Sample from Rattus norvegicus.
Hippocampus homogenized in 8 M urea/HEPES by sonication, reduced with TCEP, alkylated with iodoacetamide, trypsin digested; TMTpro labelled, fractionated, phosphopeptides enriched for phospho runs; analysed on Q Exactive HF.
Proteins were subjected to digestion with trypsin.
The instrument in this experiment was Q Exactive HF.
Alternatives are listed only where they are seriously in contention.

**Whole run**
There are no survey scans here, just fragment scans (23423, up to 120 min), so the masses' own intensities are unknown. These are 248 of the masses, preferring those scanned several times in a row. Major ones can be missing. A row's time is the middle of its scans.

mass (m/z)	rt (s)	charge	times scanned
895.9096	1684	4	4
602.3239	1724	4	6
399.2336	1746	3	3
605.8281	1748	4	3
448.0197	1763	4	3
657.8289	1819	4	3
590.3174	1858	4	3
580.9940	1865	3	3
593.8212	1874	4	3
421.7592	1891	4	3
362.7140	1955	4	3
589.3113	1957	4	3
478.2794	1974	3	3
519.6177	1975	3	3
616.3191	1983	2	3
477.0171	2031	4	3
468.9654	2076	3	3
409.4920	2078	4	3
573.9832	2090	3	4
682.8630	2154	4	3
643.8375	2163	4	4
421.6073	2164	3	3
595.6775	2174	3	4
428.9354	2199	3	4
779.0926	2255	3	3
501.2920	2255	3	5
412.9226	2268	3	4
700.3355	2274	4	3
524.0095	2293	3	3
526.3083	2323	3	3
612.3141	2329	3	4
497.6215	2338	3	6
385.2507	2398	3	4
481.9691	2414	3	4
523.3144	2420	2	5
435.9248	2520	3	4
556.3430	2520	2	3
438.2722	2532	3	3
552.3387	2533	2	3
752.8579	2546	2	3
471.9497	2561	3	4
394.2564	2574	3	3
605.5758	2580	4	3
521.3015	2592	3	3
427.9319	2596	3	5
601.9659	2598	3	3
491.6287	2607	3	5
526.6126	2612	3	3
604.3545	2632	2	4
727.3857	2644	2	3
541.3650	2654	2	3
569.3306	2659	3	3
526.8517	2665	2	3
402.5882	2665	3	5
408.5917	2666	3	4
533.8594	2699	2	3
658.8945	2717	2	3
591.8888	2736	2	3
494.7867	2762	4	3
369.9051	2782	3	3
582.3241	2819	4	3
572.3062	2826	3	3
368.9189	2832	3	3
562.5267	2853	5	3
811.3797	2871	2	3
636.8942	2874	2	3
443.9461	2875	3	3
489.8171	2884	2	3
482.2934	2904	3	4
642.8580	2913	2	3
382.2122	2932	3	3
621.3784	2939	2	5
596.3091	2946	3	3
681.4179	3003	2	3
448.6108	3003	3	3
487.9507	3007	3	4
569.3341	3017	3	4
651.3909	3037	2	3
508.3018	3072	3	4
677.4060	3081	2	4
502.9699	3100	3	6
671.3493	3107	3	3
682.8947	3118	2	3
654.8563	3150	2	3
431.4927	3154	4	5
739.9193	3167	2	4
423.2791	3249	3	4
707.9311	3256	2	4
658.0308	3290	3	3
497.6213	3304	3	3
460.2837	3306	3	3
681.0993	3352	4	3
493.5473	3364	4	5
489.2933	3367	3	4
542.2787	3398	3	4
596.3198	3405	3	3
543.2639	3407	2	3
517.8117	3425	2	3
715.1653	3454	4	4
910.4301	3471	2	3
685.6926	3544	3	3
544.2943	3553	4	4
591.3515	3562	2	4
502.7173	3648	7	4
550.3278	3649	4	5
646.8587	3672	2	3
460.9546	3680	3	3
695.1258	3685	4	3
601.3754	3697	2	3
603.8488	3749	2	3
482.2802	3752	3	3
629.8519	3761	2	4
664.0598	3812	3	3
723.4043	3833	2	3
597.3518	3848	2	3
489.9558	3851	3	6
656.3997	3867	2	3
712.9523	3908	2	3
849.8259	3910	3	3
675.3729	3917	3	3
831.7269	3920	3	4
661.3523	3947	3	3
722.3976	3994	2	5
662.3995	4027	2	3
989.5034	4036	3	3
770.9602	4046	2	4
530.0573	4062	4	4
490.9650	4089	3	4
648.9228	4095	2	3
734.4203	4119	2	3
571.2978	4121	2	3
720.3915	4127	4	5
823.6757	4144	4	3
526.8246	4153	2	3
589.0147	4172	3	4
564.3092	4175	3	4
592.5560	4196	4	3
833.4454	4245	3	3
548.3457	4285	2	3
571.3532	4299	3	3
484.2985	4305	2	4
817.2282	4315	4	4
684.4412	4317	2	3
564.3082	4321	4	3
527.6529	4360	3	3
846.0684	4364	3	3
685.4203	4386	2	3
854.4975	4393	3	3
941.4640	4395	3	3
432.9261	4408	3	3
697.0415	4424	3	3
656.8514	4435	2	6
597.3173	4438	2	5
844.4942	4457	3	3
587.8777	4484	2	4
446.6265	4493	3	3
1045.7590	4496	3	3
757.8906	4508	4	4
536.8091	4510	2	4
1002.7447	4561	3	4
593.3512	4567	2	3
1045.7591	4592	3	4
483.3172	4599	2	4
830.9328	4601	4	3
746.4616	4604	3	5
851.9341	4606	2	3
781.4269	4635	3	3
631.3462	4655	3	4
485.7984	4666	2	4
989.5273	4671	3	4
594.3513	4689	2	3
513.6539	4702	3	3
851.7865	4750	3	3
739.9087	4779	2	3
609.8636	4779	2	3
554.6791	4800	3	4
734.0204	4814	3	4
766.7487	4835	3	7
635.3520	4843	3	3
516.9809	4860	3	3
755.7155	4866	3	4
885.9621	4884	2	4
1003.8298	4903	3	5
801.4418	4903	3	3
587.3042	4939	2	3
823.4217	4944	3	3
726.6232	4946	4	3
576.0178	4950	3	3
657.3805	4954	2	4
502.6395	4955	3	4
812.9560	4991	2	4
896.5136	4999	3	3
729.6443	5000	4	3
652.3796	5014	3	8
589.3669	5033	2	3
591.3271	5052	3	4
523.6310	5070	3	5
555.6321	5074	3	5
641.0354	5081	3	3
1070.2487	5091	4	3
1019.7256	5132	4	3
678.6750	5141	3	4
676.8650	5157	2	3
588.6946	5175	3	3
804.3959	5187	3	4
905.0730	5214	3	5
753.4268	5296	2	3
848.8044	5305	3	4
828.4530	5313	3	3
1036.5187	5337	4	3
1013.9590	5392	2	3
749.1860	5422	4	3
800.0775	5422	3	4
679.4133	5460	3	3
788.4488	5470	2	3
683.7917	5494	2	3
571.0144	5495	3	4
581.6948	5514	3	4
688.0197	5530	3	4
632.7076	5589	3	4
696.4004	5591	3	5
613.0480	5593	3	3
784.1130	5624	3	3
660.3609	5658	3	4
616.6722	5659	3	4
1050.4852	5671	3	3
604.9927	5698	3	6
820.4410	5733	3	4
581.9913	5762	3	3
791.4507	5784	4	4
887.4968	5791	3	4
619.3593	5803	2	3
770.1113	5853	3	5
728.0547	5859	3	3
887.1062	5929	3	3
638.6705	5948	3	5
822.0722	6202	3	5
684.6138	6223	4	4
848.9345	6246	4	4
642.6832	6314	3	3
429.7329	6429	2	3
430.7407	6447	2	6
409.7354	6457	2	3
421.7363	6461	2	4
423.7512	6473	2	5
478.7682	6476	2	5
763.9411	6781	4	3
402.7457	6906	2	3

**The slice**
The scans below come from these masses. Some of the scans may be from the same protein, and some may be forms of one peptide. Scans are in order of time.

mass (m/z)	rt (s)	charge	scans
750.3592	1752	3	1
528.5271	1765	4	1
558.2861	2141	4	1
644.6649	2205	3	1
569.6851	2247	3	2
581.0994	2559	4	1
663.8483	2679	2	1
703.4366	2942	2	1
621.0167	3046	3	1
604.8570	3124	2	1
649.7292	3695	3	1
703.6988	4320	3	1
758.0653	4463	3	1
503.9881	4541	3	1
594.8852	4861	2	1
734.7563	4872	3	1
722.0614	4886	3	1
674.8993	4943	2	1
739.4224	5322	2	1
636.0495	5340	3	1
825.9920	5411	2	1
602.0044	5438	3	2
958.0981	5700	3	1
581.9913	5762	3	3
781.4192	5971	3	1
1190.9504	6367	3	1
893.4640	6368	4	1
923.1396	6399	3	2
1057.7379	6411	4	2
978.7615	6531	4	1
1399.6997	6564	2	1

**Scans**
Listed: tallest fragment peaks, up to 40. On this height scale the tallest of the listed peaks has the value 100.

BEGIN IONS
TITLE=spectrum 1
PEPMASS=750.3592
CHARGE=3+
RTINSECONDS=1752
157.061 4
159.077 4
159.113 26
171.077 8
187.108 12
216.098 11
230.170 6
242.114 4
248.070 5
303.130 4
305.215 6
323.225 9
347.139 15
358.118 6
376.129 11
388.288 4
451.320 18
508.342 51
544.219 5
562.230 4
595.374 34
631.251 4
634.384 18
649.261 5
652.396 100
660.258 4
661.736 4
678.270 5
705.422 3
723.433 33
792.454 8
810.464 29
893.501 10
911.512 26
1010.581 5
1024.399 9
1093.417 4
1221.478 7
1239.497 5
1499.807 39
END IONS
Identified fragments:
451.320 → y1 +K(+304.21)
508.342 → y2 +G
595.374 → y3 +S
652.396 → y4 +G
723.433 → y5 +A
810.464 → y6 +S
911.512 → y7 +T
1010.581 → y8 +V
187.108 → b2 +SV
347.139 → b3 +C(+57.02)
562.230 → b5 +SQ
649.261 → b6 +S
1024.399 → b10
1239.497 → b12 +SQ
634.384 → y4-18
705.422 → y5-18
792.454 → y6-18
893.501 → y7-18
544.219 → b5-18
631.251 → b6-18
1093.417 → b11-18
1221.478 → b12-18
159.113 → a2
159.077 → internal SA
216.098 → internal SQ
248.070 → internal C(+57.02)S
303.130 → internal SQS
358.118 → internal C(+57.02)SQ-18
376.129 → internal C(+57.02)SQ
305.215 → intact tag
Call: SVC(+57.02)SQSSSNSSQVTSAGSGK(+304.21)
Confidence: secure
Other candidates: none in contention
Protein: CDKN2A-interacting protein (Cdkn2aip, Q5U2X0)

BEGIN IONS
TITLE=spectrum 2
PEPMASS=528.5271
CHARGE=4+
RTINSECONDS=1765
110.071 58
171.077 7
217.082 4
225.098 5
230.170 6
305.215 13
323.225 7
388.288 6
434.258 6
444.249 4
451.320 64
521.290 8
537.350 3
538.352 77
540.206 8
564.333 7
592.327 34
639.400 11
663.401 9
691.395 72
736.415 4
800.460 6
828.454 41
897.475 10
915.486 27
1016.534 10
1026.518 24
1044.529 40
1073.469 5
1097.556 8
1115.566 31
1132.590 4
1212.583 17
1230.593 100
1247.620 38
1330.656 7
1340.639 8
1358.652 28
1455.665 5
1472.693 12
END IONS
Identified fragments:
451.320 → y1 +K(+304.21)
538.352 → y2 +S
639.400 → y3 +T
434.258 → b1 +(+304.21)-E
521.290 → b2 +S
592.327 → b3 +A
691.395 → b4 +V
828.454 → b5 +H
915.486 → b6 +S
1044.529 → b7 +E
1115.566 → b8 +A
1230.593 → b9 +D
1358.652 → b10 +Q
1472.693 → b11 +N
736.415 → y4-17
897.475 → b6-18
1026.518 → b7-18
1097.556 → b8-18
1212.583 → b9-18
1340.639 → b10-18
1455.665 → b11-17
564.333 → a3
663.401 → a4
800.460 → a5
1016.534 → a7
1330.656 → a10
217.082 → internal SE
225.098 → internal HS
110.071 → Imm-H
305.215 → intact tag
Call: (+304.21)-ESAVHSEADQNTSK(+304.21)
Confidence: secure
Other candidates: none in contention
Protein: Ribosome quality control complex subunit NEMF (Nemf, A0A8I6A9M7)

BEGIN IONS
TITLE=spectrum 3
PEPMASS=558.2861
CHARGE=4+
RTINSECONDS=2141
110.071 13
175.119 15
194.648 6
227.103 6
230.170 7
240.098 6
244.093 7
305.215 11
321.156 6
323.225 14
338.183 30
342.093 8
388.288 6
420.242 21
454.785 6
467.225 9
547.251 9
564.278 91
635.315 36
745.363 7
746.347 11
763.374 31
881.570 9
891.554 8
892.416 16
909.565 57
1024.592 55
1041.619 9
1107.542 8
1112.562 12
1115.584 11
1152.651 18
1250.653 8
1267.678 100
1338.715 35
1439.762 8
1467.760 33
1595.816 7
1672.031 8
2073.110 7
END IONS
Identified fragments:
175.119 → y1 +R
338.183 → y2 +Y
467.225 → y3 +E
564.278 → y4 +P
635.315 → y5 +A
763.374 → y6 +Q
892.416 → y7 +E
420.242 → b1 +(+304.21)-N(+0.98)
909.565 → b3 +GK(+304.21)
1024.592 → b4 +D
1152.651 → b5 +Q
1267.678 → b6 +D
1338.715 → b7 +A
1467.760 → b8 +E
1595.816 → b9 +Q
321.156 → y2-17
547.251 → y4-17
745.363 → y6-18
746.347 → y6-17
891.554 → b3-18
1250.653 → b6-17
881.570 → a3
1439.762 → a8
227.103 → internal PE
244.093 → internal DQ
305.215 → intact tag
Call: (+304.21)-N(+0.98)GK(+304.21)DQDAEQAPEYR
Confidence: secure
Other candidates: none in contention
Protein: Myelin-oligodendrocyte glycoprotein (Mog, Q63345)

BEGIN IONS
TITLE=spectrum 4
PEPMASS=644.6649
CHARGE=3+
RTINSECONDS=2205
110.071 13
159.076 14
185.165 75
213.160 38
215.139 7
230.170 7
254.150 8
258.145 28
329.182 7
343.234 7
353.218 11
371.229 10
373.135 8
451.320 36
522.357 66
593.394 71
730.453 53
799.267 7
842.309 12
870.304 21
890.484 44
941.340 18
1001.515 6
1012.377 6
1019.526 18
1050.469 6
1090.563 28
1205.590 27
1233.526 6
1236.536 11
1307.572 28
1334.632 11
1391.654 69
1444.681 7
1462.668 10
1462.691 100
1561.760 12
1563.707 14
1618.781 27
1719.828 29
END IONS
Identified fragments:
451.320 → y1 +K(+304.21)
522.357 → y2 +A
593.394 → y3 +A
730.453 → y4 +H
890.484 → y5 +C(+57.02)
1019.526 → y6 +E
1090.563 → y7 +A
1205.590 → y8 +D
1334.632 → y9 +E
1391.654 → y10 +G
1462.691 → y11 +A
1561.760 → y12 +V
1618.781 → y13 +G
1719.828 → y14 +T
213.160 → b2 +VL
371.229 → b4 +TG
1001.515 → y6-18
1444.681 → y11-18
353.218 → b4-18
185.165 → a2
343.234 → a4
159.076 → internal TG
215.139 → internal LT
258.145 → internal TGV
329.182 → internal TGVA
373.135 → internal AGED
110.071 → Imm-H
Call: VLTGVAGEDAEC(+57.02)HAAK(+304.21)
Confidence: secure
Other candidates: none in contention
Protein: Importin 7 (Predicted), isoform CRA_c (Ipo7, A6I801)

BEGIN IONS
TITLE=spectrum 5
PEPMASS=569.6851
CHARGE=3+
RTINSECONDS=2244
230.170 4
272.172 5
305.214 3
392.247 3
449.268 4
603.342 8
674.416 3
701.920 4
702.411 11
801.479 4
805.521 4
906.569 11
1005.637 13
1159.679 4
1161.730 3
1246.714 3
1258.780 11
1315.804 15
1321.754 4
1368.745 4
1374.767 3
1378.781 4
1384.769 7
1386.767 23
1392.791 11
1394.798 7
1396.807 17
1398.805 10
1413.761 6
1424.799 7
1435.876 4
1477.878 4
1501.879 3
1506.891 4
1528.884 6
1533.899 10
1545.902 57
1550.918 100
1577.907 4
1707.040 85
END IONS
Identified fragments:
272.172 → y2 +PR
805.521 → y4 +TK(+304.21)
906.569 → y5 +T
1005.637 → y6 +V
1161.730 → y8 +GV
1258.780 → y9 +P
1315.804 → y10 +G
392.247 → b1 +(+304.21)-S
449.268 → b2 +G
603.342 → b4 +PG
702.411 → b5 +V
801.479 → b6 +V
1435.876 → b9 +TTK(+304.21)
674.416 → a5
1707.040 → precursor
305.214 → intact tag
Call: (+304.21)-SGPGVVTTK(+304.21)PR
Confidence: secure
Other candidates: none in contention
Protein: Microtubule-associated protein 1S (Map1s, P0C5W1)

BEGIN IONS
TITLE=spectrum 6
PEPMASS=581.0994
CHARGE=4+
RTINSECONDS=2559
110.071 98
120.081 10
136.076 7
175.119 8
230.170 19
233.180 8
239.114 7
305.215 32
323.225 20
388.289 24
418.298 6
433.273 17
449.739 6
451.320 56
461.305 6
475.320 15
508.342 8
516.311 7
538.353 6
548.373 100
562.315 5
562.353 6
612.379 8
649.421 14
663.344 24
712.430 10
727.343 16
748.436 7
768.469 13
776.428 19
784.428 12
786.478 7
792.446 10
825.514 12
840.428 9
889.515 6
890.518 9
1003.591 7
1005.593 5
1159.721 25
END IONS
Identified fragments:
451.320 → y1 +K(+304.21)
548.373 → y2 +P
418.298 → b1 +(+304.21)-L
475.320 → b2 +G
612.379 → b3 +H
784.428 → b5 +GD
449.739 → b6^2 +N
110.071 → Imm-H
305.215 → intact tag
Call: (+304.21)-LGHGDNTTQLK(+304.21)PK(+304.21)
Confidence: secure
Other candidates: none in contention
Protein: E3 ubiquitin-protein ligase HERC2 (Herc2, A0A0G2JUC9)

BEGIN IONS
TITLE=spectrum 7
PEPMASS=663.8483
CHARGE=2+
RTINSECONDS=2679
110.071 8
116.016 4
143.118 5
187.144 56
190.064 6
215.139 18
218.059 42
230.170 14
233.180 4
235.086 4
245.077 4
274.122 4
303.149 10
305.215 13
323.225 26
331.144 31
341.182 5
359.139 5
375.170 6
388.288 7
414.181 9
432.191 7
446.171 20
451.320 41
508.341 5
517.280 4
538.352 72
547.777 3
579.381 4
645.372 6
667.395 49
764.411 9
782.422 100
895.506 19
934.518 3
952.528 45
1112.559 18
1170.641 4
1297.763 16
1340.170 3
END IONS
Identified fragments:
451.320 → y1 +K(+304.21)
538.352 → y2 +S
667.395 → y3 +E
782.422 → y4 +D
895.506 → y5 +L
952.528 → y6 +G
1112.559 → y7 +C(+57.02)
215.139 → b2 +TL
375.170 → b3 +C(+57.02)
432.191 → b4 +G
764.411 → y4-18
934.518 → y6-18
547.777 → y7-18^2
414.181 → b4-18
187.144 → a2
190.064 → internal C(+57.02)G-28
218.059 → internal C(+57.02)G
245.077 → internal DE
274.122 → internal LC(+57.02)
331.144 → internal LC(+57.02)G
446.171 → internal C(+57.02)GLD
305.215 → intact tag
Call: TLC(+57.02)GLDESK(+304.21)
Confidence: secure
Other candidates: none in contention
Protein: Lon protease homolog, mitochondrial (Lonp1, Q924S5)

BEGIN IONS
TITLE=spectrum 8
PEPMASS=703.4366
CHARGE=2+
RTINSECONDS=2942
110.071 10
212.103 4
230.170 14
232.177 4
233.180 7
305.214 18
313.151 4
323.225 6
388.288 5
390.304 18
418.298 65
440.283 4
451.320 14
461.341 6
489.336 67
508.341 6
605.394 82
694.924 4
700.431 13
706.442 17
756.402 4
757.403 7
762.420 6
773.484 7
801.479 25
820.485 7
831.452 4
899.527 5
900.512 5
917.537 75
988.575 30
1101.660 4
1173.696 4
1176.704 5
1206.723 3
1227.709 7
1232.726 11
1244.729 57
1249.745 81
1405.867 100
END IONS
Identified fragments:
451.320 → y1 +K(+304.21)
508.341 → y2 +G
605.394 → y3 +P
706.442 → y4 +T
820.485 → y5 +N
917.537 → y6 +P
988.575 → y7 +A
418.298 → b1 +(+304.21)-L
489.336 → b2 +A
700.431 → b4 +PN
801.479 → b5 +T
899.527 → y6-18
900.512 → y6-17
390.304 → a1
461.341 → a2
773.484 → a5
694.924 → precursor-17^2
1405.867 → precursor
212.103 → internal PN
313.151 → internal PNT
305.214 → intact tag
Call: (+304.21)-LAPNTPGK(+304.21)
Confidence: secure
Other candidates: none in contention
Protein: Isoform L of Band 4.1-like protein 1 (Epb41l1, Q9WTP0-2) (or a close relative)

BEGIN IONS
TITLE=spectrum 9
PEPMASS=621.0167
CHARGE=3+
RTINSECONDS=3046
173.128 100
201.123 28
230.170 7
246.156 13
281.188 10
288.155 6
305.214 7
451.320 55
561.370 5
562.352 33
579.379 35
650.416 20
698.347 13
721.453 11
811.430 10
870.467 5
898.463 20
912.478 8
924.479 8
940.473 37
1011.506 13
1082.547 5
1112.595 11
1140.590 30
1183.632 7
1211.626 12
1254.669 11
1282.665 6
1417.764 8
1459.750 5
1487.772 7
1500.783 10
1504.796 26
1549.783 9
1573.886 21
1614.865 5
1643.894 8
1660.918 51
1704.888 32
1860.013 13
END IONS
Identified fragments:
451.320 → y1 +K(+304.21)
579.379 → y2 +Q
650.416 → y3 +A
721.453 → y4 +A
1573.886 → y11
1660.918 → y12 +S
201.123 → b2 +TV
288.155 → b3 +S
898.463 → b8
1140.590 → b10 +LE
1211.626 → b11 +A
1282.665 → b12 +A
561.370 → y2-18
562.352 → y2-17
1643.894 → y12-17
173.128 → a2
870.467 → a8
1112.595 → a10
1183.632 → a11
1254.669 → a12
305.214 → intact tag
Call: TVSPDRLELEAAQK(+304.21)
Confidence: secure
Other candidates: none in contention
Protein: Importin subunit beta-1 (Kpnb1, P52296)

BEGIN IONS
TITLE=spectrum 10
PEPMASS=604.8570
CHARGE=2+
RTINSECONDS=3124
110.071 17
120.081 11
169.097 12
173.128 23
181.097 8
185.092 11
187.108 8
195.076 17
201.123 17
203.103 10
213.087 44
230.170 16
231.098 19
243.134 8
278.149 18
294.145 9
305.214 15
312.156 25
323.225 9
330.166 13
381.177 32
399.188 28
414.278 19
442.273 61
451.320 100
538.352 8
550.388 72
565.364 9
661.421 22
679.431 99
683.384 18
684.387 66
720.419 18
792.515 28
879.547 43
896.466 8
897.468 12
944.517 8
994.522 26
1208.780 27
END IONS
Identified fragments:
451.320 → y1 +K(+304.21)
550.388 → y2 +V
679.431 → y3 +E
792.515 → y4 +I
879.547 → y5 +S
231.098 → b2 +ET
330.166 → b3 +V
661.421 → y3-18
213.087 → b2-18
312.156 → b3-18
399.188 → b4-18
203.103 → a2
169.097 → internal VS-18
173.128 → internal TV-28
187.108 → internal VS
201.123 → internal TV
243.134 → internal IE
305.214 → intact tag
Call: ETVSIEVK(+304.21)
Confidence: secure
Other candidates: none in contention
Protein: Methyl-CpG-binding protein 2 (Mecp2, Q00566)

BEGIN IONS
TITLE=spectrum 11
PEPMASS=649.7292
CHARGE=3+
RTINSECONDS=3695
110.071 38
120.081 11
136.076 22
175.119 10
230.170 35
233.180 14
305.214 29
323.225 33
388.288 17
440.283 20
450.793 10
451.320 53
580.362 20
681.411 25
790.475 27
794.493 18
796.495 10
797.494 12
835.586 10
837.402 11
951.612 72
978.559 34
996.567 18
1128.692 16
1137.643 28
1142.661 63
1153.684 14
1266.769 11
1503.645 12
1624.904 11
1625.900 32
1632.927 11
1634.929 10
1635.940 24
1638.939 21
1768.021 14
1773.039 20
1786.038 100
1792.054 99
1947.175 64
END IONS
Identified fragments:
451.320 → y1 +K(+304.21)
580.362 → y2 +E
681.411 → y3 +T
794.493 → y4 +L
996.567 → y5 +W(+15.99)
951.612 → b3 +(+304.21)-K(+304.21)VD
1153.684 → b4 +W(+15.99)
1266.769 → b5 +L
978.559 → y5-18
1947.175 → precursor
305.214 → intact tag
Call: (+304.21)-K(+304.21)VDW(+15.99)LTEK(+304.21)
Confidence: probable
Other candidates: none in contention
Protein: Eukaryotic initiation factor 4A-II (Eif4a2, Q5RKI1) (or a close relative)

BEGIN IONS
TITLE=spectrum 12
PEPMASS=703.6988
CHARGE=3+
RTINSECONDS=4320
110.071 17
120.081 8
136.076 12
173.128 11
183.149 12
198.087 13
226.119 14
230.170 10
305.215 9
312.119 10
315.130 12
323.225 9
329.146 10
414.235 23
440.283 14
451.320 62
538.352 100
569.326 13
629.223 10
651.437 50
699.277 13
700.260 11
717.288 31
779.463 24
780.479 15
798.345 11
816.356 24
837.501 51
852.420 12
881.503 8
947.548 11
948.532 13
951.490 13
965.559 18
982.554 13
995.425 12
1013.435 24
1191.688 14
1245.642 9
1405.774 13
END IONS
Identified fragments:
451.320 → y1 +K(+304.21)
538.352 → y2 +S
651.437 → y3 +L
780.479 → y4 +E
837.501 → y5 +G
965.559 → y6 +Q
329.146 → b3 +QAE
717.288 → b7
816.356 → b8 +V
947.548 → y6-18
948.532 → y6-17
312.119 → b3-17
629.223 → b6-17
699.277 → b7-18
700.260 → b7-17
798.345 → b8-18
1013.435 → b10-18
315.130 → internal QGE
305.215 → intact tag
Call: QAEMEGAVQSIQGELSK(+304.21)
Confidence: secure
Other candidates: none in contention
Protein: Caveolae-associated protein 1 (Cavin1, P85125)

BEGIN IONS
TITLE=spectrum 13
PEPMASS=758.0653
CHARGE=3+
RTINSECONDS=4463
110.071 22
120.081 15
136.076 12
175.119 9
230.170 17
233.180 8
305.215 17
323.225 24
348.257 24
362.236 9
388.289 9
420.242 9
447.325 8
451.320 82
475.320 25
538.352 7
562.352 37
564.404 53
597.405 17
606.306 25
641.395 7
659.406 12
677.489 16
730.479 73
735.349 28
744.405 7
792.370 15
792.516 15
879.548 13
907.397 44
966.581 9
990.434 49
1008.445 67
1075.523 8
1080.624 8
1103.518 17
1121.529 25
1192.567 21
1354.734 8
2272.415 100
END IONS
Identified fragments:
451.320 → y1 +K(+304.21)
564.404 → y2 +L
677.489 → y3 +L
792.516 → y4 +D
879.548 → y5 +S
966.581 → y6 +S
1080.624 → y7 +N
420.242 → b1 +(+304.21)-D
606.306 → b3 +AD
735.349 → b4 +E
792.370 → b5 +G
907.397 → b6 +D
1008.445 → b7 +T
1121.529 → b8 +L
1192.567 → b9 +A
990.434 → b7-18
1103.518 → b8-18
305.215 → intact tag
Call: (+304.21)-DADEGDTLANSSDLLK(+304.21)
Confidence: secure
Other candidates: none in contention
Protein: Proenkephalin-A (Penk, P04094)

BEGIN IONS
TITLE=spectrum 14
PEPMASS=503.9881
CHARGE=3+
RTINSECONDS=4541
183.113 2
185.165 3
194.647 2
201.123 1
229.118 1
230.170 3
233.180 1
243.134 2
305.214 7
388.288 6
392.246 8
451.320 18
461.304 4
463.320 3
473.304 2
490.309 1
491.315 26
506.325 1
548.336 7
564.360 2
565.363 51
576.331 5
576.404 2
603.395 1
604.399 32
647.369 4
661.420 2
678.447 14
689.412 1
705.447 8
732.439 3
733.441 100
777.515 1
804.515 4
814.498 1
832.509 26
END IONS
Identified fragments:
451.320 → y1 +K(+304.21)
565.363 → y2 +N
678.447 → y3 +I
777.515 → y4 +V
392.246 → b1 +(+304.21)-S
491.315 → b2 +V
604.399 → b3 +L
733.441 → b4 +E
832.509 → b5 +V
548.336 → y2-17
661.420 → y3-17
473.304 → b2-18
814.498 → b5-18
463.320 → a2
576.404 → a3
705.447 → a4
804.515 → a5
201.123 → internal EV-28
229.118 → internal EV
243.134 → internal LE
305.214 → intact tag
Call: (+304.21)-SVLEVINK(+304.21)
Confidence: secure
Other candidates: none in contention
Protein: Inactive phospholipase C-like protein 1 (Plcl1, Q62688)

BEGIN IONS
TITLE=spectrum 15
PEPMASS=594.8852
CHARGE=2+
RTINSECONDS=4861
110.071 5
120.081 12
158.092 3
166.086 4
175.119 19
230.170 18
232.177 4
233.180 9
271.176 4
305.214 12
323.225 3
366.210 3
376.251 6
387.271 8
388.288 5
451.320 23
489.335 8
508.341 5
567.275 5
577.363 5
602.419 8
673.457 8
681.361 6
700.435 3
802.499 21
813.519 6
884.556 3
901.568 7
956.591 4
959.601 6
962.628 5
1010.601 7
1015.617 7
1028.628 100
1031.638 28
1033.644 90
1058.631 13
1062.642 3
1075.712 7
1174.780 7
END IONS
Identified fragments:
175.119 → y1 +R
387.271 → y3 +VL
700.435 → y6 +IAE
489.335 → b2 +(+304.21)-LA
602.419 → b3 +I
673.457 → b4 +A
802.499 → b5 +E
901.568 → b6 +V
158.092 → y1-17
271.176 → y2-17
305.214 → intact tag
Call: (+304.21)-LAIAEVLR
Confidence: favoured
Other candidates: (+304.21)-ALIAEVLR (outside chance)
Protein: a variant or close relative of Lon protease homolog, mitochondrial (Lonp1, Q924S5), if the peptide is right

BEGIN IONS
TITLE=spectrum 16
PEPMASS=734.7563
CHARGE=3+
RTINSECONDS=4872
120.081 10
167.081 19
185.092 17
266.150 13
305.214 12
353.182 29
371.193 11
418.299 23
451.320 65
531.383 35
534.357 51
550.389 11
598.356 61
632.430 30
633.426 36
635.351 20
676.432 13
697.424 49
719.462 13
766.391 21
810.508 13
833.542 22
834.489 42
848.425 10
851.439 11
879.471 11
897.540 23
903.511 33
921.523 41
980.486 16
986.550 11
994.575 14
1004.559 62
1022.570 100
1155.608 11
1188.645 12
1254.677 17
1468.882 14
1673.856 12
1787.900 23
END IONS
Identified fragments:
451.320 → y1 +K(+304.21)
598.356 → y2 +M(+15.99)
697.424 → y3 +V
810.508 → y4 +L
897.540 → y5 +S
418.299 → b1 +(+304.21)-L
531.383 → b2 +I
632.430 → b3 +T
719.462 → b4 +S
834.489 → b5 +D
921.523 → b6 +S
1022.570 → b7 +T
534.357 → y2-64
633.426 → y3-64
833.542 → y5-64
903.511 → b6-18
1004.559 → b7-18
1188.645 → b9-18
994.575 → a7
167.081 → internal PS-18
185.092 → internal PS
371.193 → internal PSVS
305.214 → intact tag
Call: (+304.21)-LITSDSTPSVSLVM(+15.99)K(+304.21)
Confidence: secure
Other candidates: none in contention
Protein: Inactive phospholipase C-like protein 1 (Plcl1, Q62688)

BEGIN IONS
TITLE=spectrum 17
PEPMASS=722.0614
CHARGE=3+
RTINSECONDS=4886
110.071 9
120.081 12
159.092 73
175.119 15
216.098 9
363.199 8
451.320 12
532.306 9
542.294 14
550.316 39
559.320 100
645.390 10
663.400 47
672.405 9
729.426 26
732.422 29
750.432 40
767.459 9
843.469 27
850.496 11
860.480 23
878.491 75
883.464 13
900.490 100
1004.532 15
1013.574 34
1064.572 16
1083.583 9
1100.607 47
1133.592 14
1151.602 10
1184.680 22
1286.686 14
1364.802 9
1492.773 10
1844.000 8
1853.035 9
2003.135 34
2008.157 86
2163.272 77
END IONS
Identified fragments:
175.119 → y1 +R
363.199 → y3 +TS
559.320 → y5 +PV
672.405 → y6 +I
729.426 → y7 +G
843.469 → y8 +N
900.490 → y9 +G
1013.574 → y10 +L
1100.607 → y11 +S
1286.686 → y12 +W
550.316 → b3 +(+304.21)-GST
663.400 → b4 +L
750.432 → b5 +S
878.491 → b6 +Q
1064.572 → b7 +W
1151.602 → b8 +S
1492.773 → b12
542.294 → y5-17
883.464 → y9-17
1083.583 → y11-17
532.306 → b3-18
645.390 → b4-18
732.422 → b5-18
860.480 → b6-18
1133.592 → b8-18
850.496 → a6
216.098 → internal SQ
159.092 → Imm-W
Call: (+304.21)-GSTLSQWSLGNGIPVTSR
Confidence: secure
Other candidates: none in contention
Protein: Endoplasmic reticulum metallopeptidase 1 (Ermp1, Q6UPR8)

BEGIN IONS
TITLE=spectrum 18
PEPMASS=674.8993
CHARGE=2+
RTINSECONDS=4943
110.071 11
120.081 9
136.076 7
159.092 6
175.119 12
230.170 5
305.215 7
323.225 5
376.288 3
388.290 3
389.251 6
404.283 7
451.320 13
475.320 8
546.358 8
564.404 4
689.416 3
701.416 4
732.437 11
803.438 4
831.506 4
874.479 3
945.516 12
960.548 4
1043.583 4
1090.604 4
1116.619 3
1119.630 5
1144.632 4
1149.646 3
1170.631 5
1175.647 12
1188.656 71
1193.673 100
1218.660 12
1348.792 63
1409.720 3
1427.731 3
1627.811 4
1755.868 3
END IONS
Identified fragments:
175.119 → y1 +R
389.251 → y3 +TL
803.438 → y6 +WVE
874.479 → y7 +A
945.516 → y8 +A
404.283 → b1 +(+304.21)-V
475.320 → b2 +A
546.358 → b3 +A
732.437 → b4 +W
831.506 → b5 +V
960.548 → b6 +E
1043.583 → b7-18
376.288 → a1
1348.792 → precursor
159.092 → Imm-W
305.215 → intact tag
Call: (+304.21)-VAAWVETLR
Confidence: secure
Other candidates: none in contention
Protein: CDKN2A-interacting protein (Cdkn2aip, Q5U2X0)

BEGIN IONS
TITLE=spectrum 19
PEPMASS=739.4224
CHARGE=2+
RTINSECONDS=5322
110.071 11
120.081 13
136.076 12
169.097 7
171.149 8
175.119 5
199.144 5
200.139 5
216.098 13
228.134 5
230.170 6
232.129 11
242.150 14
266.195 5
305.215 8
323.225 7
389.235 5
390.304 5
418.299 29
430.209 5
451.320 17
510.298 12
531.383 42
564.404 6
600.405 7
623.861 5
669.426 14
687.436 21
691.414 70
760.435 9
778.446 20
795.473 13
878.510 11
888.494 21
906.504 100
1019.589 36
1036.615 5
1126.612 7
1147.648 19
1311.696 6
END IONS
Identified fragments:
232.129 → y2 +VN
418.299 → b1 +(+304.21)-L
531.383 → b2 +L
691.414 → b3 +C(+57.02)
778.446 → b4 +S
906.504 → b5 +Q
1019.589 → b6 +L
1147.648 → b7 +Q
760.435 → b4-18
888.494 → b5-18
390.304 → a1
878.510 → a5
171.149 → internal VV-28
199.144 → internal VV
200.139 → internal QV-28
216.098 → internal SQ
228.134 → internal QV
242.150 → internal QL
305.215 → intact tag
Call: (+304.21)-LLC(+57.02)SQLQVVN
Confidence: secure
Other candidates: none in contention
Protein: Outer kinetochore KNL1 complex subunit ZWINT (Zwint, Q8VIL3)

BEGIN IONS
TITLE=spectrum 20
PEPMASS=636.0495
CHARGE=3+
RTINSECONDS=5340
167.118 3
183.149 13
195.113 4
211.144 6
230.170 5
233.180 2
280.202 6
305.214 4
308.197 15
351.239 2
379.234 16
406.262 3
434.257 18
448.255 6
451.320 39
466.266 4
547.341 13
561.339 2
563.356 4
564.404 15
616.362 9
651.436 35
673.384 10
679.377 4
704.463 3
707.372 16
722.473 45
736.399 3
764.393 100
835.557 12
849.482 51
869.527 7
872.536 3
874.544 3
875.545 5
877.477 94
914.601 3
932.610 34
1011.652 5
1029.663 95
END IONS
Identified fragments:
451.320 → y1 +K(+304.21)
564.404 → y2 +L
651.436 → y3 +S
722.473 → y4 +A
835.557 → y5 +I
932.610 → y6 +P
1029.663 → y7 +P
434.257 → b1 +(+304.21)-E
547.341 → b2 +L
707.372 → b3 +C(+57.02)
764.393 → b4 +G
877.477 → b5 +L
704.463 → y4-18
914.601 → y6-18
1011.652 → y7-18
406.262 → a1
679.377 → a3
736.399 → a4
849.482 → a5
167.118 → internal PP-28
183.149 → internal LP-28
195.113 → internal PP
211.144 → internal LP
308.197 → internal LPP
379.234 → internal PPIA
466.266 → internal PPIAS
305.214 → intact tag
Call: (+304.21)-ELC(+57.02)GLPPIASLK(+304.21)
Confidence: secure
Other candidates: none in contention
Protein: Inactive phospholipase C-like protein 1 (Plcl1, Q62688)

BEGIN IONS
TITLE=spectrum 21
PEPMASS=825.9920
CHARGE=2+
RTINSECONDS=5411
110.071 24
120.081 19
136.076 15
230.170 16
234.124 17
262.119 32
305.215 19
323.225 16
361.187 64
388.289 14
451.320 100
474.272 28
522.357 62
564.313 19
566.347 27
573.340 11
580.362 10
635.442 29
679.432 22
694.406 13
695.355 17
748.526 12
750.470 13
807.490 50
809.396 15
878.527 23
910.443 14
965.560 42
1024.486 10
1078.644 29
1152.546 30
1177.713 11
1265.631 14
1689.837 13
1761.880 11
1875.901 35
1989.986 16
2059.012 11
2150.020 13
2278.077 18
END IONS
Identified fragments:
451.320 → y1 +K(+304.21)
566.347 → y2 +D
679.432 → y3 +L
750.470 → y4 +A
807.490 → y5 +G
878.527 → y6 +A
965.560 → y7 +S
1078.644 → y8 +L
1177.713 → y9 +V
262.119 → b2 +NF
361.187 → b3 +V
474.272 → b4 +L
573.340 → b5 +V
234.124 → a2
120.081 → Imm-F
305.215 → intact tag
Call: NFVLVLSAGALDK(+304.21)
Confidence: secure
Other candidates: none in contention
Protein: NAD(+) hydrolase SARM1 (Sarm1, D3ZUM2)

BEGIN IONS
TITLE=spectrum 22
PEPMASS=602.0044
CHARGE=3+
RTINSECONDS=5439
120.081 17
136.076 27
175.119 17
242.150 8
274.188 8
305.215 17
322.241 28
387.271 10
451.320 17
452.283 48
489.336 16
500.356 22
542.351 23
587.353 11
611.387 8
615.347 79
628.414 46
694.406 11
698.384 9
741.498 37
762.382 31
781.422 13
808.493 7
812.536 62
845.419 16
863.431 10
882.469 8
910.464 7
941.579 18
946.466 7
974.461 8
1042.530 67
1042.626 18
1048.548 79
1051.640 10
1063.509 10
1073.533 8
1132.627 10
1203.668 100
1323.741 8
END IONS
Identified fragments:
175.119 → y1 +R
274.188 → y2 +V
387.271 → y3 +I
500.356 → y4 +L
628.414 → y5 +Q
741.498 → y6 +I
812.536 → y7 +A
941.579 → y8 +E
1042.626 → y9 +T
452.283 → b1 +(+304.21)-F
615.347 → b2 +Y
762.382 → b3 +M(+15.99)
863.431 → b4 +T
1063.509 → b6 +EA
611.387 → y5-17
698.384 → b3-64
845.419 → b4-18
974.461 → b5-18
587.353 → a2
242.150 → internal IQ
120.081 → Imm-F
136.076 → Imm-Y
305.215 → intact tag
Call: (+304.21)-FYM(+15.99)TEAIQLIVR
Confidence: secure
Other candidates: none in contention
Protein: Phosphoglucomutase-1 (Pgm1, P38652)

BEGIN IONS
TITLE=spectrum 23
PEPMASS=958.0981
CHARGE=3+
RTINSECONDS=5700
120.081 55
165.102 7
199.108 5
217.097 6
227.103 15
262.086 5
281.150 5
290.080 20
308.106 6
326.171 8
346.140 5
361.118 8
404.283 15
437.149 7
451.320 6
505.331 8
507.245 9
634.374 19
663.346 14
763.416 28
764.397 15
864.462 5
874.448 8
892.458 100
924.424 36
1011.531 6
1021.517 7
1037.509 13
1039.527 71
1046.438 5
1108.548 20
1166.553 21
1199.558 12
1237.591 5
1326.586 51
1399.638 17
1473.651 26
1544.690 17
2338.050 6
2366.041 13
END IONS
Identified fragments:
281.150 → y2 +VY
507.245 → y4 +PE
663.346 → y5 +R
764.397 → y6 +T
924.424 → y7 +C(+57.02)
1037.509 → y8 +L
1166.553 → y9 +E
1326.586 → y10 +C(+57.02)
1473.651 → y11 +F
1544.690 → y12 +A
404.283 → b1 +(+304.21)-V
505.331 → b2 +T
634.374 → b3 +E
763.416 → b4 +E
892.458 → b5 +E
1039.527 → b6 +F
1199.558 → b7 +C(+57.02)
1399.638 → b9 +EA
2366.041 → b16
1046.438 → y16-18^2
874.448 → b5-18
1021.517 → b6-18
864.462 → a5
1011.531 → a6
2338.050 → a16
199.108 → internal PE-28
227.103 → internal PE
262.086 → internal C(+57.02)T
290.080 → internal C(+57.02)E
308.106 → internal FC(+57.02)
326.171 → internal PEV
361.118 → internal C(+57.02)EA
437.149 → internal EFC(+57.02)
120.081 → Imm-F
Call: (+304.21)-VTEEEFC(+57.02)EAFC(+57.02)ELC(+57.02)TRPEVY
Confidence: secure
Other candidates: none in contention
Protein: Inactive phospholipase C-like protein 1 (Plcl1, Q62688)

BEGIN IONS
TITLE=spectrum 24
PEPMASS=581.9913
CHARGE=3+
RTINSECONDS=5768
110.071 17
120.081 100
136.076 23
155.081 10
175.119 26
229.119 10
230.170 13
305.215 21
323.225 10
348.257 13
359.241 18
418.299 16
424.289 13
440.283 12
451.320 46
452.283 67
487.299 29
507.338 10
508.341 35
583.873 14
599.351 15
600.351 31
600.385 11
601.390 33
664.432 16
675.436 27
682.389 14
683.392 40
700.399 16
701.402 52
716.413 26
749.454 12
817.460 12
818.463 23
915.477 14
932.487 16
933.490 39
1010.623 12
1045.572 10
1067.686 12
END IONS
Identified fragments:
175.119 → y1 +R
359.241 → y3 +AL
487.299 → y4 +Q
600.385 → y5 +L
452.283 → b1 +(+304.21)-F
599.351 → b2 +F
700.399 → b3 +T
682.389 → b3-18
424.289 → a1
120.081 → Imm-F
305.215 → intact tag
Call: (+304.21)-FFTLDTDLQALR
Confidence: secure
Other candidates: none in contention
Protein: Inactive phospholipase C-like protein 1 (Plcl1, Q62688)

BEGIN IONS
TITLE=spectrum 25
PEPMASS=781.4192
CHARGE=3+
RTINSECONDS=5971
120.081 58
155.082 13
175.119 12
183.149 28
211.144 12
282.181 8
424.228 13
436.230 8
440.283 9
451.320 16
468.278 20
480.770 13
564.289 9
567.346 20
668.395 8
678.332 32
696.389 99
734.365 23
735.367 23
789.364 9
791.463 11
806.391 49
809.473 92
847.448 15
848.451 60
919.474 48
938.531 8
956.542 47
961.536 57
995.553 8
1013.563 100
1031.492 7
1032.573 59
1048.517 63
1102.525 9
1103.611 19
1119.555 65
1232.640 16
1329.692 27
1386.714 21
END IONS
Identified fragments:
175.119 → y1 +R
436.230 → y3 +NF
564.289 → y4 +Q
678.332 → y5 +N
806.391 → y6 +Q
919.474 → y7 +L
1048.517 → y8 +E
1119.555 → y9 +A
1232.640 → y10 +L
1329.692 → y11 +P
1386.714 → y12 +G
468.278 → b1 +(+304.21)-Y
567.346 → b2 +V
696.389 → b3 +E
809.473 → b4 +I
956.542 → b5 +F
1013.563 → b6 +G
789.364 → y6-17
1031.492 → y8-17
1102.525 → y9-17
791.463 → b4-18
938.531 → b5-18
995.553 → b6-18
440.283 → a1
668.395 → a3
155.082 → internal GP
183.149 → internal PL-28
211.144 → internal PL
282.181 → internal PLA
120.081 → Imm-F
Call: (+304.21)-YVEIFGPLAELQNQNFR
Confidence: secure
Other candidates: none in contention
Protein: Sterile alpha motif domain containing 9 (Samd9, A0A0G2JVW6)

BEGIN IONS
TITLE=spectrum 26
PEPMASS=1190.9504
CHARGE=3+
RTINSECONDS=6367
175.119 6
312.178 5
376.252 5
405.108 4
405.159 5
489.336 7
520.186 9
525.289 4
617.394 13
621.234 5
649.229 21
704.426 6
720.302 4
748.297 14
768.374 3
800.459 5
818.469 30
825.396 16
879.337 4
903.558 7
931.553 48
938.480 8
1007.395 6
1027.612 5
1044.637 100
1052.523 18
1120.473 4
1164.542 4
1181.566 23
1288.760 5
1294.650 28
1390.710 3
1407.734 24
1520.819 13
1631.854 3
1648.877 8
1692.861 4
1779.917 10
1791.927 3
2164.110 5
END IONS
Identified fragments:
175.119 → y1 +R
312.178 → y2 +H
525.289 → y4 +NV
768.374 → y6 +NE
825.396 → y7 +G
938.480 → y8 +L
1052.523 → y9 +N
1181.566 → y10 +E
1294.650 → y11 +L
1407.734 → y12 +L
1520.819 → y13 +L
1648.877 → y14 +Q
1779.917 → y15 +M
376.252 → b1 +(+304.21)-A
489.336 → b2 +L
617.394 → b3 +Q
704.426 → b4 +S
818.469 → b5 +N
931.553 → b6 +I
1044.637 → b7 +L
1288.760 → b9 +PF
1692.861 → b12 +C(+57.02)DE
1791.927 → b13 +V
2164.110 → b16 +MQL
1164.542 → y10-17
1390.710 → y12-17
1631.854 → y14-17
800.459 → b5-18
1027.612 → b7-17
903.558 → a6
405.108 → internal C(+57.02)DE
405.159 → internal PFC(+57.02)
520.186 → internal PFC(+57.02)D
649.229 → internal PFC(+57.02)DE
748.297 → internal PFC(+57.02)DEV
Call: (+304.21)-ALQSNILPFC(+57.02)DEVMQLLLENLGNENVHR
Confidence: secure
Other candidates: none in contention
Protein: Importin subunit beta-1 (Kpnb1, P52296)

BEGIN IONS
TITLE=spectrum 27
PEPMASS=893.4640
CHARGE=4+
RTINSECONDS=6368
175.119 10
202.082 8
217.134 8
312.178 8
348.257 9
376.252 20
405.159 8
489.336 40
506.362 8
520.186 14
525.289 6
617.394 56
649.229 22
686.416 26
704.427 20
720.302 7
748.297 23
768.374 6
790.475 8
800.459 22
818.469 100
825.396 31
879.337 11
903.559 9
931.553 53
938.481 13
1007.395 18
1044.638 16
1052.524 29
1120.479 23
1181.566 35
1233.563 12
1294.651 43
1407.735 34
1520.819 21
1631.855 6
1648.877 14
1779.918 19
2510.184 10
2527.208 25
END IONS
Same neutral mass as scan 26, in a different charge state and at about the same time. Recurring here: scan 26's y8, y9, y10, y11, y12, y13, y14 and y15.
Identified fragments:
175.119 → y1 +R
312.178 → y2 +H
525.289 → y4 +NV
768.374 → y6 +NE
825.396 → y7 +G
938.481 → y8 +L
1052.524 → y9 +N
1181.566 → y10 +E
1294.651 → y11 +L
1407.735 → y12 +L
1520.819 → y13 +L
1648.877 → y14 +Q
1779.918 → y15 +M
2527.208 → y21
376.252 → b1 +(+304.21)-A
489.336 → b2 +L
617.394 → b3 +Q
704.427 → b4 +S
818.469 → b5 +N
931.553 → b6 +I
1044.638 → b7 +L
1631.855 → y14-17
2510.184 → y21-17
686.416 → b4-18
800.459 → b5-18
348.257 → a1
790.475 → a5
903.559 → a6
202.082 → internal SN
405.159 → internal PFC(+57.02)
520.186 → internal PFC(+57.02)D
649.229 → internal PFC(+57.02)DE
748.297 → internal PFC(+57.02)DEV
Call: (+304.21)-ALQSNILPFC(+57.02)DEVMQLLLENLGNENVHR
Confidence: secure
Other candidates: none in contention
Protein: Importin subunit beta-1 (Kpnb1, P52296)

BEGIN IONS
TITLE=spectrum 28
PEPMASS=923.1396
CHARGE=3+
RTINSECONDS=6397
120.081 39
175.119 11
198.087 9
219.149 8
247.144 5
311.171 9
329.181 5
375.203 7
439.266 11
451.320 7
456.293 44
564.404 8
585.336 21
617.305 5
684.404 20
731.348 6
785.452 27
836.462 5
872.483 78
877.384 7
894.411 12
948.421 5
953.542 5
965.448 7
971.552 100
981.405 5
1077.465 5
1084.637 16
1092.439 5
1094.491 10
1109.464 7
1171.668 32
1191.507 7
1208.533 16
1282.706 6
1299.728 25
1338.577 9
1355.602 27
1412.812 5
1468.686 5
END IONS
Identified fragments:
175.119 → y1 +R
456.293 → y4 +PAL
585.336 → y5 +E
684.404 → y6 +V
785.452 → y7 +T
872.483 → y8 +S
971.552 → y9 +V
1084.637 → y10 +I
1171.668 → y11 +S
1299.728 → y12 +Q
1412.812 → y13 +I
247.144 → b2 +VF
375.203 → b3 +Q
617.305 → b6 +GNA
731.348 → b7 +N
894.411 → b8 +Y
965.448 → b9 +A
1094.491 → b10 +E
1208.533 → b11 +N
1355.602 → b12 +F
1468.686 → b13 +I
439.266 → y4-17
953.542 → y9-18
1282.706 → y12-17
877.384 → b8-17
948.421 → b9-17
1077.465 → b10-17
1191.507 → b11-17
1338.577 → b12-17
219.149 → a2
311.171 → internal IQS-18
329.181 → internal IQS
120.081 → Imm-F
Call: VFQGNANYAENFIQSIVSTVEPALR
Confidence: secure
Other candidates: none in contention
Protein: Phosphoglucomutase-1 (Pgm1, P38652)

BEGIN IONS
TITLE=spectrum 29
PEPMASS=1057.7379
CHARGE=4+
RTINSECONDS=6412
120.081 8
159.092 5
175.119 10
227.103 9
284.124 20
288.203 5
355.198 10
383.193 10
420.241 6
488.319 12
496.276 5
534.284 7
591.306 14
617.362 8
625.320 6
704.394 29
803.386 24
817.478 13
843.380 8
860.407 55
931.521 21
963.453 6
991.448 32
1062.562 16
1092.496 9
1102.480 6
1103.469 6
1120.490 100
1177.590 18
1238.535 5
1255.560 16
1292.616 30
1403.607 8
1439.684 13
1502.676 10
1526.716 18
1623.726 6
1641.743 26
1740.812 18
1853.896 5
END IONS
Identified fragments:
175.119 → y1 +R
288.203 → y2 +L
488.319 → y4 +SL
617.362 → y5 +E
704.394 → y6 +S
817.478 → y7 +L
931.521 → y8 +N
1062.562 → y9 +M
1177.590 → y10 +D
1292.616 → y11 +D
1439.684 → y12 +F
1526.716 → y13 +S
1641.743 → y14 +D
1740.812 → y15 +V
1853.896 → y16 +I
420.241 → b1 +(+304.21)-D
534.284 → b2 +N
591.306 → b3 +G
803.386 → b5 +PD
860.407 → b6 +G
991.448 → b7 +M
1120.490 → b8 +E
1403.607 → b11 +PEG
1502.676 → b12 +V
1623.726 → y14-18
843.380 → b6-17
1102.480 → b8-18
1103.469 → b8-17
963.453 → a7
1092.496 → a8
227.103 → internal EP
284.124 → internal PEG
383.193 → internal PEGV
496.276 → internal PEGVI
625.320 → internal PEGVIE
120.081 → Imm-F
159.092 → Imm-W
Call: (+304.21)-DNGPDGMEPEGVIESNWNEIVDSFDDMNLSESLLR
Confidence: secure
Other candidates: none in contention
Protein: a variant or close relative of Eukaryotic initiation factor 4A-II (Eif4a2, Q5RKI1)

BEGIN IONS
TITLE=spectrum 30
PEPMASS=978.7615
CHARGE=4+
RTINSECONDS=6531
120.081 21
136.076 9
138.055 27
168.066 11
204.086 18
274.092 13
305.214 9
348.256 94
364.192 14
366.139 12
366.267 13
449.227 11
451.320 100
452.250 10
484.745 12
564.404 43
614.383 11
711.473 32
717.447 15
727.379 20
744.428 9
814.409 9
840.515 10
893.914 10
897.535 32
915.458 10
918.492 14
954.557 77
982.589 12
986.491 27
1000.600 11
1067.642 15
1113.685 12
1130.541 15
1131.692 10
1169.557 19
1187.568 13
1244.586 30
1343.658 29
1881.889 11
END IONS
Identified fragments:
451.320 → y1 +K(+304.21)
564.404 → y2 +L
711.473 → y3 +F
840.515 → y4 +E
897.535 → y5 +G
954.557 → y6 +G
1067.642 → y7 +L
452.250 → b1 +(+304.21)-M(+15.99)
727.379 → b3 +FQ
814.409 → b4 +S
915.458 → b5 +T
986.491 → b6 +A
1130.541 → b8 +GS
1187.568 → b9 +G
1244.586 → b10 +G
1343.658 → b11 +V
1169.557 → b9-18
1881.889 → b16-18
120.081 → Imm-F
305.214 → intact tag
Call: (+304.21)-M(+15.99)FQSTAGSGGVQEDALM(+15.99)AVSTLVEVLGGEFLK(+304.21)
Confidence: secure
Other candidates: none in contention
Protein: Importin subunit beta-1 (Kpnb1, P52296)

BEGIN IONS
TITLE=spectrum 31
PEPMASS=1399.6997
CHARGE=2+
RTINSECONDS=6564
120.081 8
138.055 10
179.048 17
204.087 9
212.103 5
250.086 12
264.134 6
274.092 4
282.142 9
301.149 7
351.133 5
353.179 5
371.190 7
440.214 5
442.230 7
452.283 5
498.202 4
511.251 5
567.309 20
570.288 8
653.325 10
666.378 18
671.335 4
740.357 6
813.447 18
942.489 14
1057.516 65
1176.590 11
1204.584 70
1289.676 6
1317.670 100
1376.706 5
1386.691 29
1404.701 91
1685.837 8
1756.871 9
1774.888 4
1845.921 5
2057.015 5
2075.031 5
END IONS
Identified fragments:
179.048 → y1 +C(+57.02)
250.086 → y2 +A
351.133 → y3 +T
498.202 → y4 +F
452.283 → b1 +(+304.21)-F
567.309 → b2 +D
666.378 → b3 +V
813.447 → b4 +F
942.489 → b5 +E
1057.516 → b6 +D
1204.584 → b7 +F
1317.670 → b8 +I
1404.701 → b9 +S
1774.888 → b13
1845.921 → b14 +A
2075.031 → b16 +QT
1386.691 → b9-18
1685.837 → b12-18
1756.871 → b13-18
2057.015 → b16-18
1176.590 → a7
1289.676 → a8
1376.706 → a9
301.149 → internal AQT
371.190 → internal PTTA
442.230 → internal PTTAA
570.288 → internal PTTAAQ
120.081 → Imm-F
Call: (+304.21)-FDVFEDFISPTTAAQTLLFTAC(+57.02)
Confidence: secure
Other candidates: none in contention
Protein: Importin 7 (Predicted), isoform CRA_c (Ipo7, A6I801)

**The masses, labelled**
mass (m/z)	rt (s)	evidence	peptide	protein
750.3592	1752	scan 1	SVC(+57.02)SQSSSNSSQVTSAGSGK(+304.21)	Cdkn2aip
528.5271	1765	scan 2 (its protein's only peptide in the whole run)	(+304.21)-ESAVHSEADQNTSK(+304.21)	Nemf (rests on one peptide)
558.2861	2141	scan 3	(+304.21)-N(+0.98)GK(+304.21)DQDAEQAPEYR	Mog
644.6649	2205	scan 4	VLTGVAGEDAEC(+57.02)HAAK(+304.21)	Ipo7
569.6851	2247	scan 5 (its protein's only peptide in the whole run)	(+304.21)-SGPGVVTTK(+304.21)PR	Map1s (rests on one peptide)
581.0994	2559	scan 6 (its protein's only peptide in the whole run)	(+304.21)-LGHGDNTTQLK(+304.21)PK(+304.21)	Herc2 (rests on one peptide)
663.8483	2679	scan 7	TLC(+57.02)GLDESK(+304.21)	Lonp1
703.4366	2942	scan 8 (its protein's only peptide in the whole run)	(+304.21)-LAPNTPGK(+304.21)	Epb41l1 (or a close relative) (rests on one peptide)
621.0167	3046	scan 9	TVSPDRLELEAAQK(+304.21)	Kpnb1
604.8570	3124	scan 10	ETVSIEVK(+304.21)	Mecp2
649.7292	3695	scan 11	(+304.21)-K(+304.21)VDW(+15.99)LTEK(+304.21)	Eif4a2 (or a close relative)
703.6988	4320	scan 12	QAEMEGAVQSIQGELSK(+304.21)	Cavin1
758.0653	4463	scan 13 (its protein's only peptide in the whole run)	(+304.21)-DADEGDTLANSSDLLK(+304.21)	Penk (rests on one peptide)
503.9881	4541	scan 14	(+304.21)-SVLEVINK(+304.21)	Plcl1
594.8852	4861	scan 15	(+304.21)-LAIAEVLR (uncertain)	a variant or close relative of Lonp1, if the peptide is right
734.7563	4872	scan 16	(+304.21)-LITSDSTPSVSLVM(+15.99)K(+304.21)	Plcl1
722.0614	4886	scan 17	(+304.21)-GSTLSQWSLGNGIPVTSR	Ermp1
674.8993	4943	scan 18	(+304.21)-VAAWVETLR	Cdkn2aip
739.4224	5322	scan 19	(+304.21)-LLC(+57.02)SQLQVVN	Zwint
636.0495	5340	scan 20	(+304.21)-ELC(+57.02)GLPPIASLK(+304.21)	Plcl1
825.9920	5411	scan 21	NFVLVLSAGALDK(+304.21)	Sarm1
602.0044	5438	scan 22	(+304.21)-FYM(+15.99)TEAIQLIVR	Pgm1
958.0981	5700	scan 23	(+304.21)-VTEEEFC(+57.02)EAFC(+57.02)ELC(+57.02)TRPEVY	Plcl1
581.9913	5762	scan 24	(+304.21)-FFTLDTDLQALR	Plcl1
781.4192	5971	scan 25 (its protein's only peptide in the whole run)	(+304.21)-YVEIFGPLAELQNQNFR	Samd9 (rests on one peptide)
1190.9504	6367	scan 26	(+304.21)-ALQSNILPFC(+57.02)DEVMQLLLENLGNENVHR	Kpnb1
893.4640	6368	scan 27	(+304.21)-ALQSNILPFC(+57.02)DEVMQLLLENLGNENVHR	Kpnb1
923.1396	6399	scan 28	VFQGNANYAENFIQSIVSTVEPALR	Pgm1
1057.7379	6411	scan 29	(+304.21)-DNGPDGMEPEGVIESNWNEIVDSFDDMNLSESLLR	a variant or close relative of Eif4a2
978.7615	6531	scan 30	(+304.21)-M(+15.99)FQSTAGSGGVQEDALM(+15.99)AVSTLVEVLGGEFLK(+304.21)	Kpnb1
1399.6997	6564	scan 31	(+304.21)-FDVFEDFISPTTAAQTLLFTAC(+57.02)	Ipo7

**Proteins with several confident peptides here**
- Scans 1 and 18: 2 peptides of CDKN2A-interacting protein (Cdkn2aip, Q5U2X0). These scans cover residues 15-23 and 203-222 of its 570 residues.
- Scans 4 and 31: 2 peptides of Importin 7 (Predicted), isoform CRA_c (Ipo7, A6I801). These scans cover residues 380-401 and 725-740 of its 1038 residues.
- Scans 9, 26, 27 and 30: 3 peptides of Importin subunit beta-1 (Kpnb1, P52296). These scans cover residues 10-23, 613-644 and 679-706 of its 875 residues.
- Scans 11 and 29: 2 peptides of Eukaryotic initiation factor 4A-II (Eif4a2, Q5RKI1) or of its close relatives.
- Scans 14, 16, 20, 23 and 24: 5 peptides of Inactive phospholipase C-like protein 1 (Plcl1, Q62688). These scans cover residues 135-146, 299-318, 471-478, 914-925 and 935-949 of its 1096 residues.
- Scans 22 and 28: 2 peptides of Phosphoglucomutase-1 (Pgm1, P38652). These scans cover residues 28-52 and 65-76 of its 562 residues.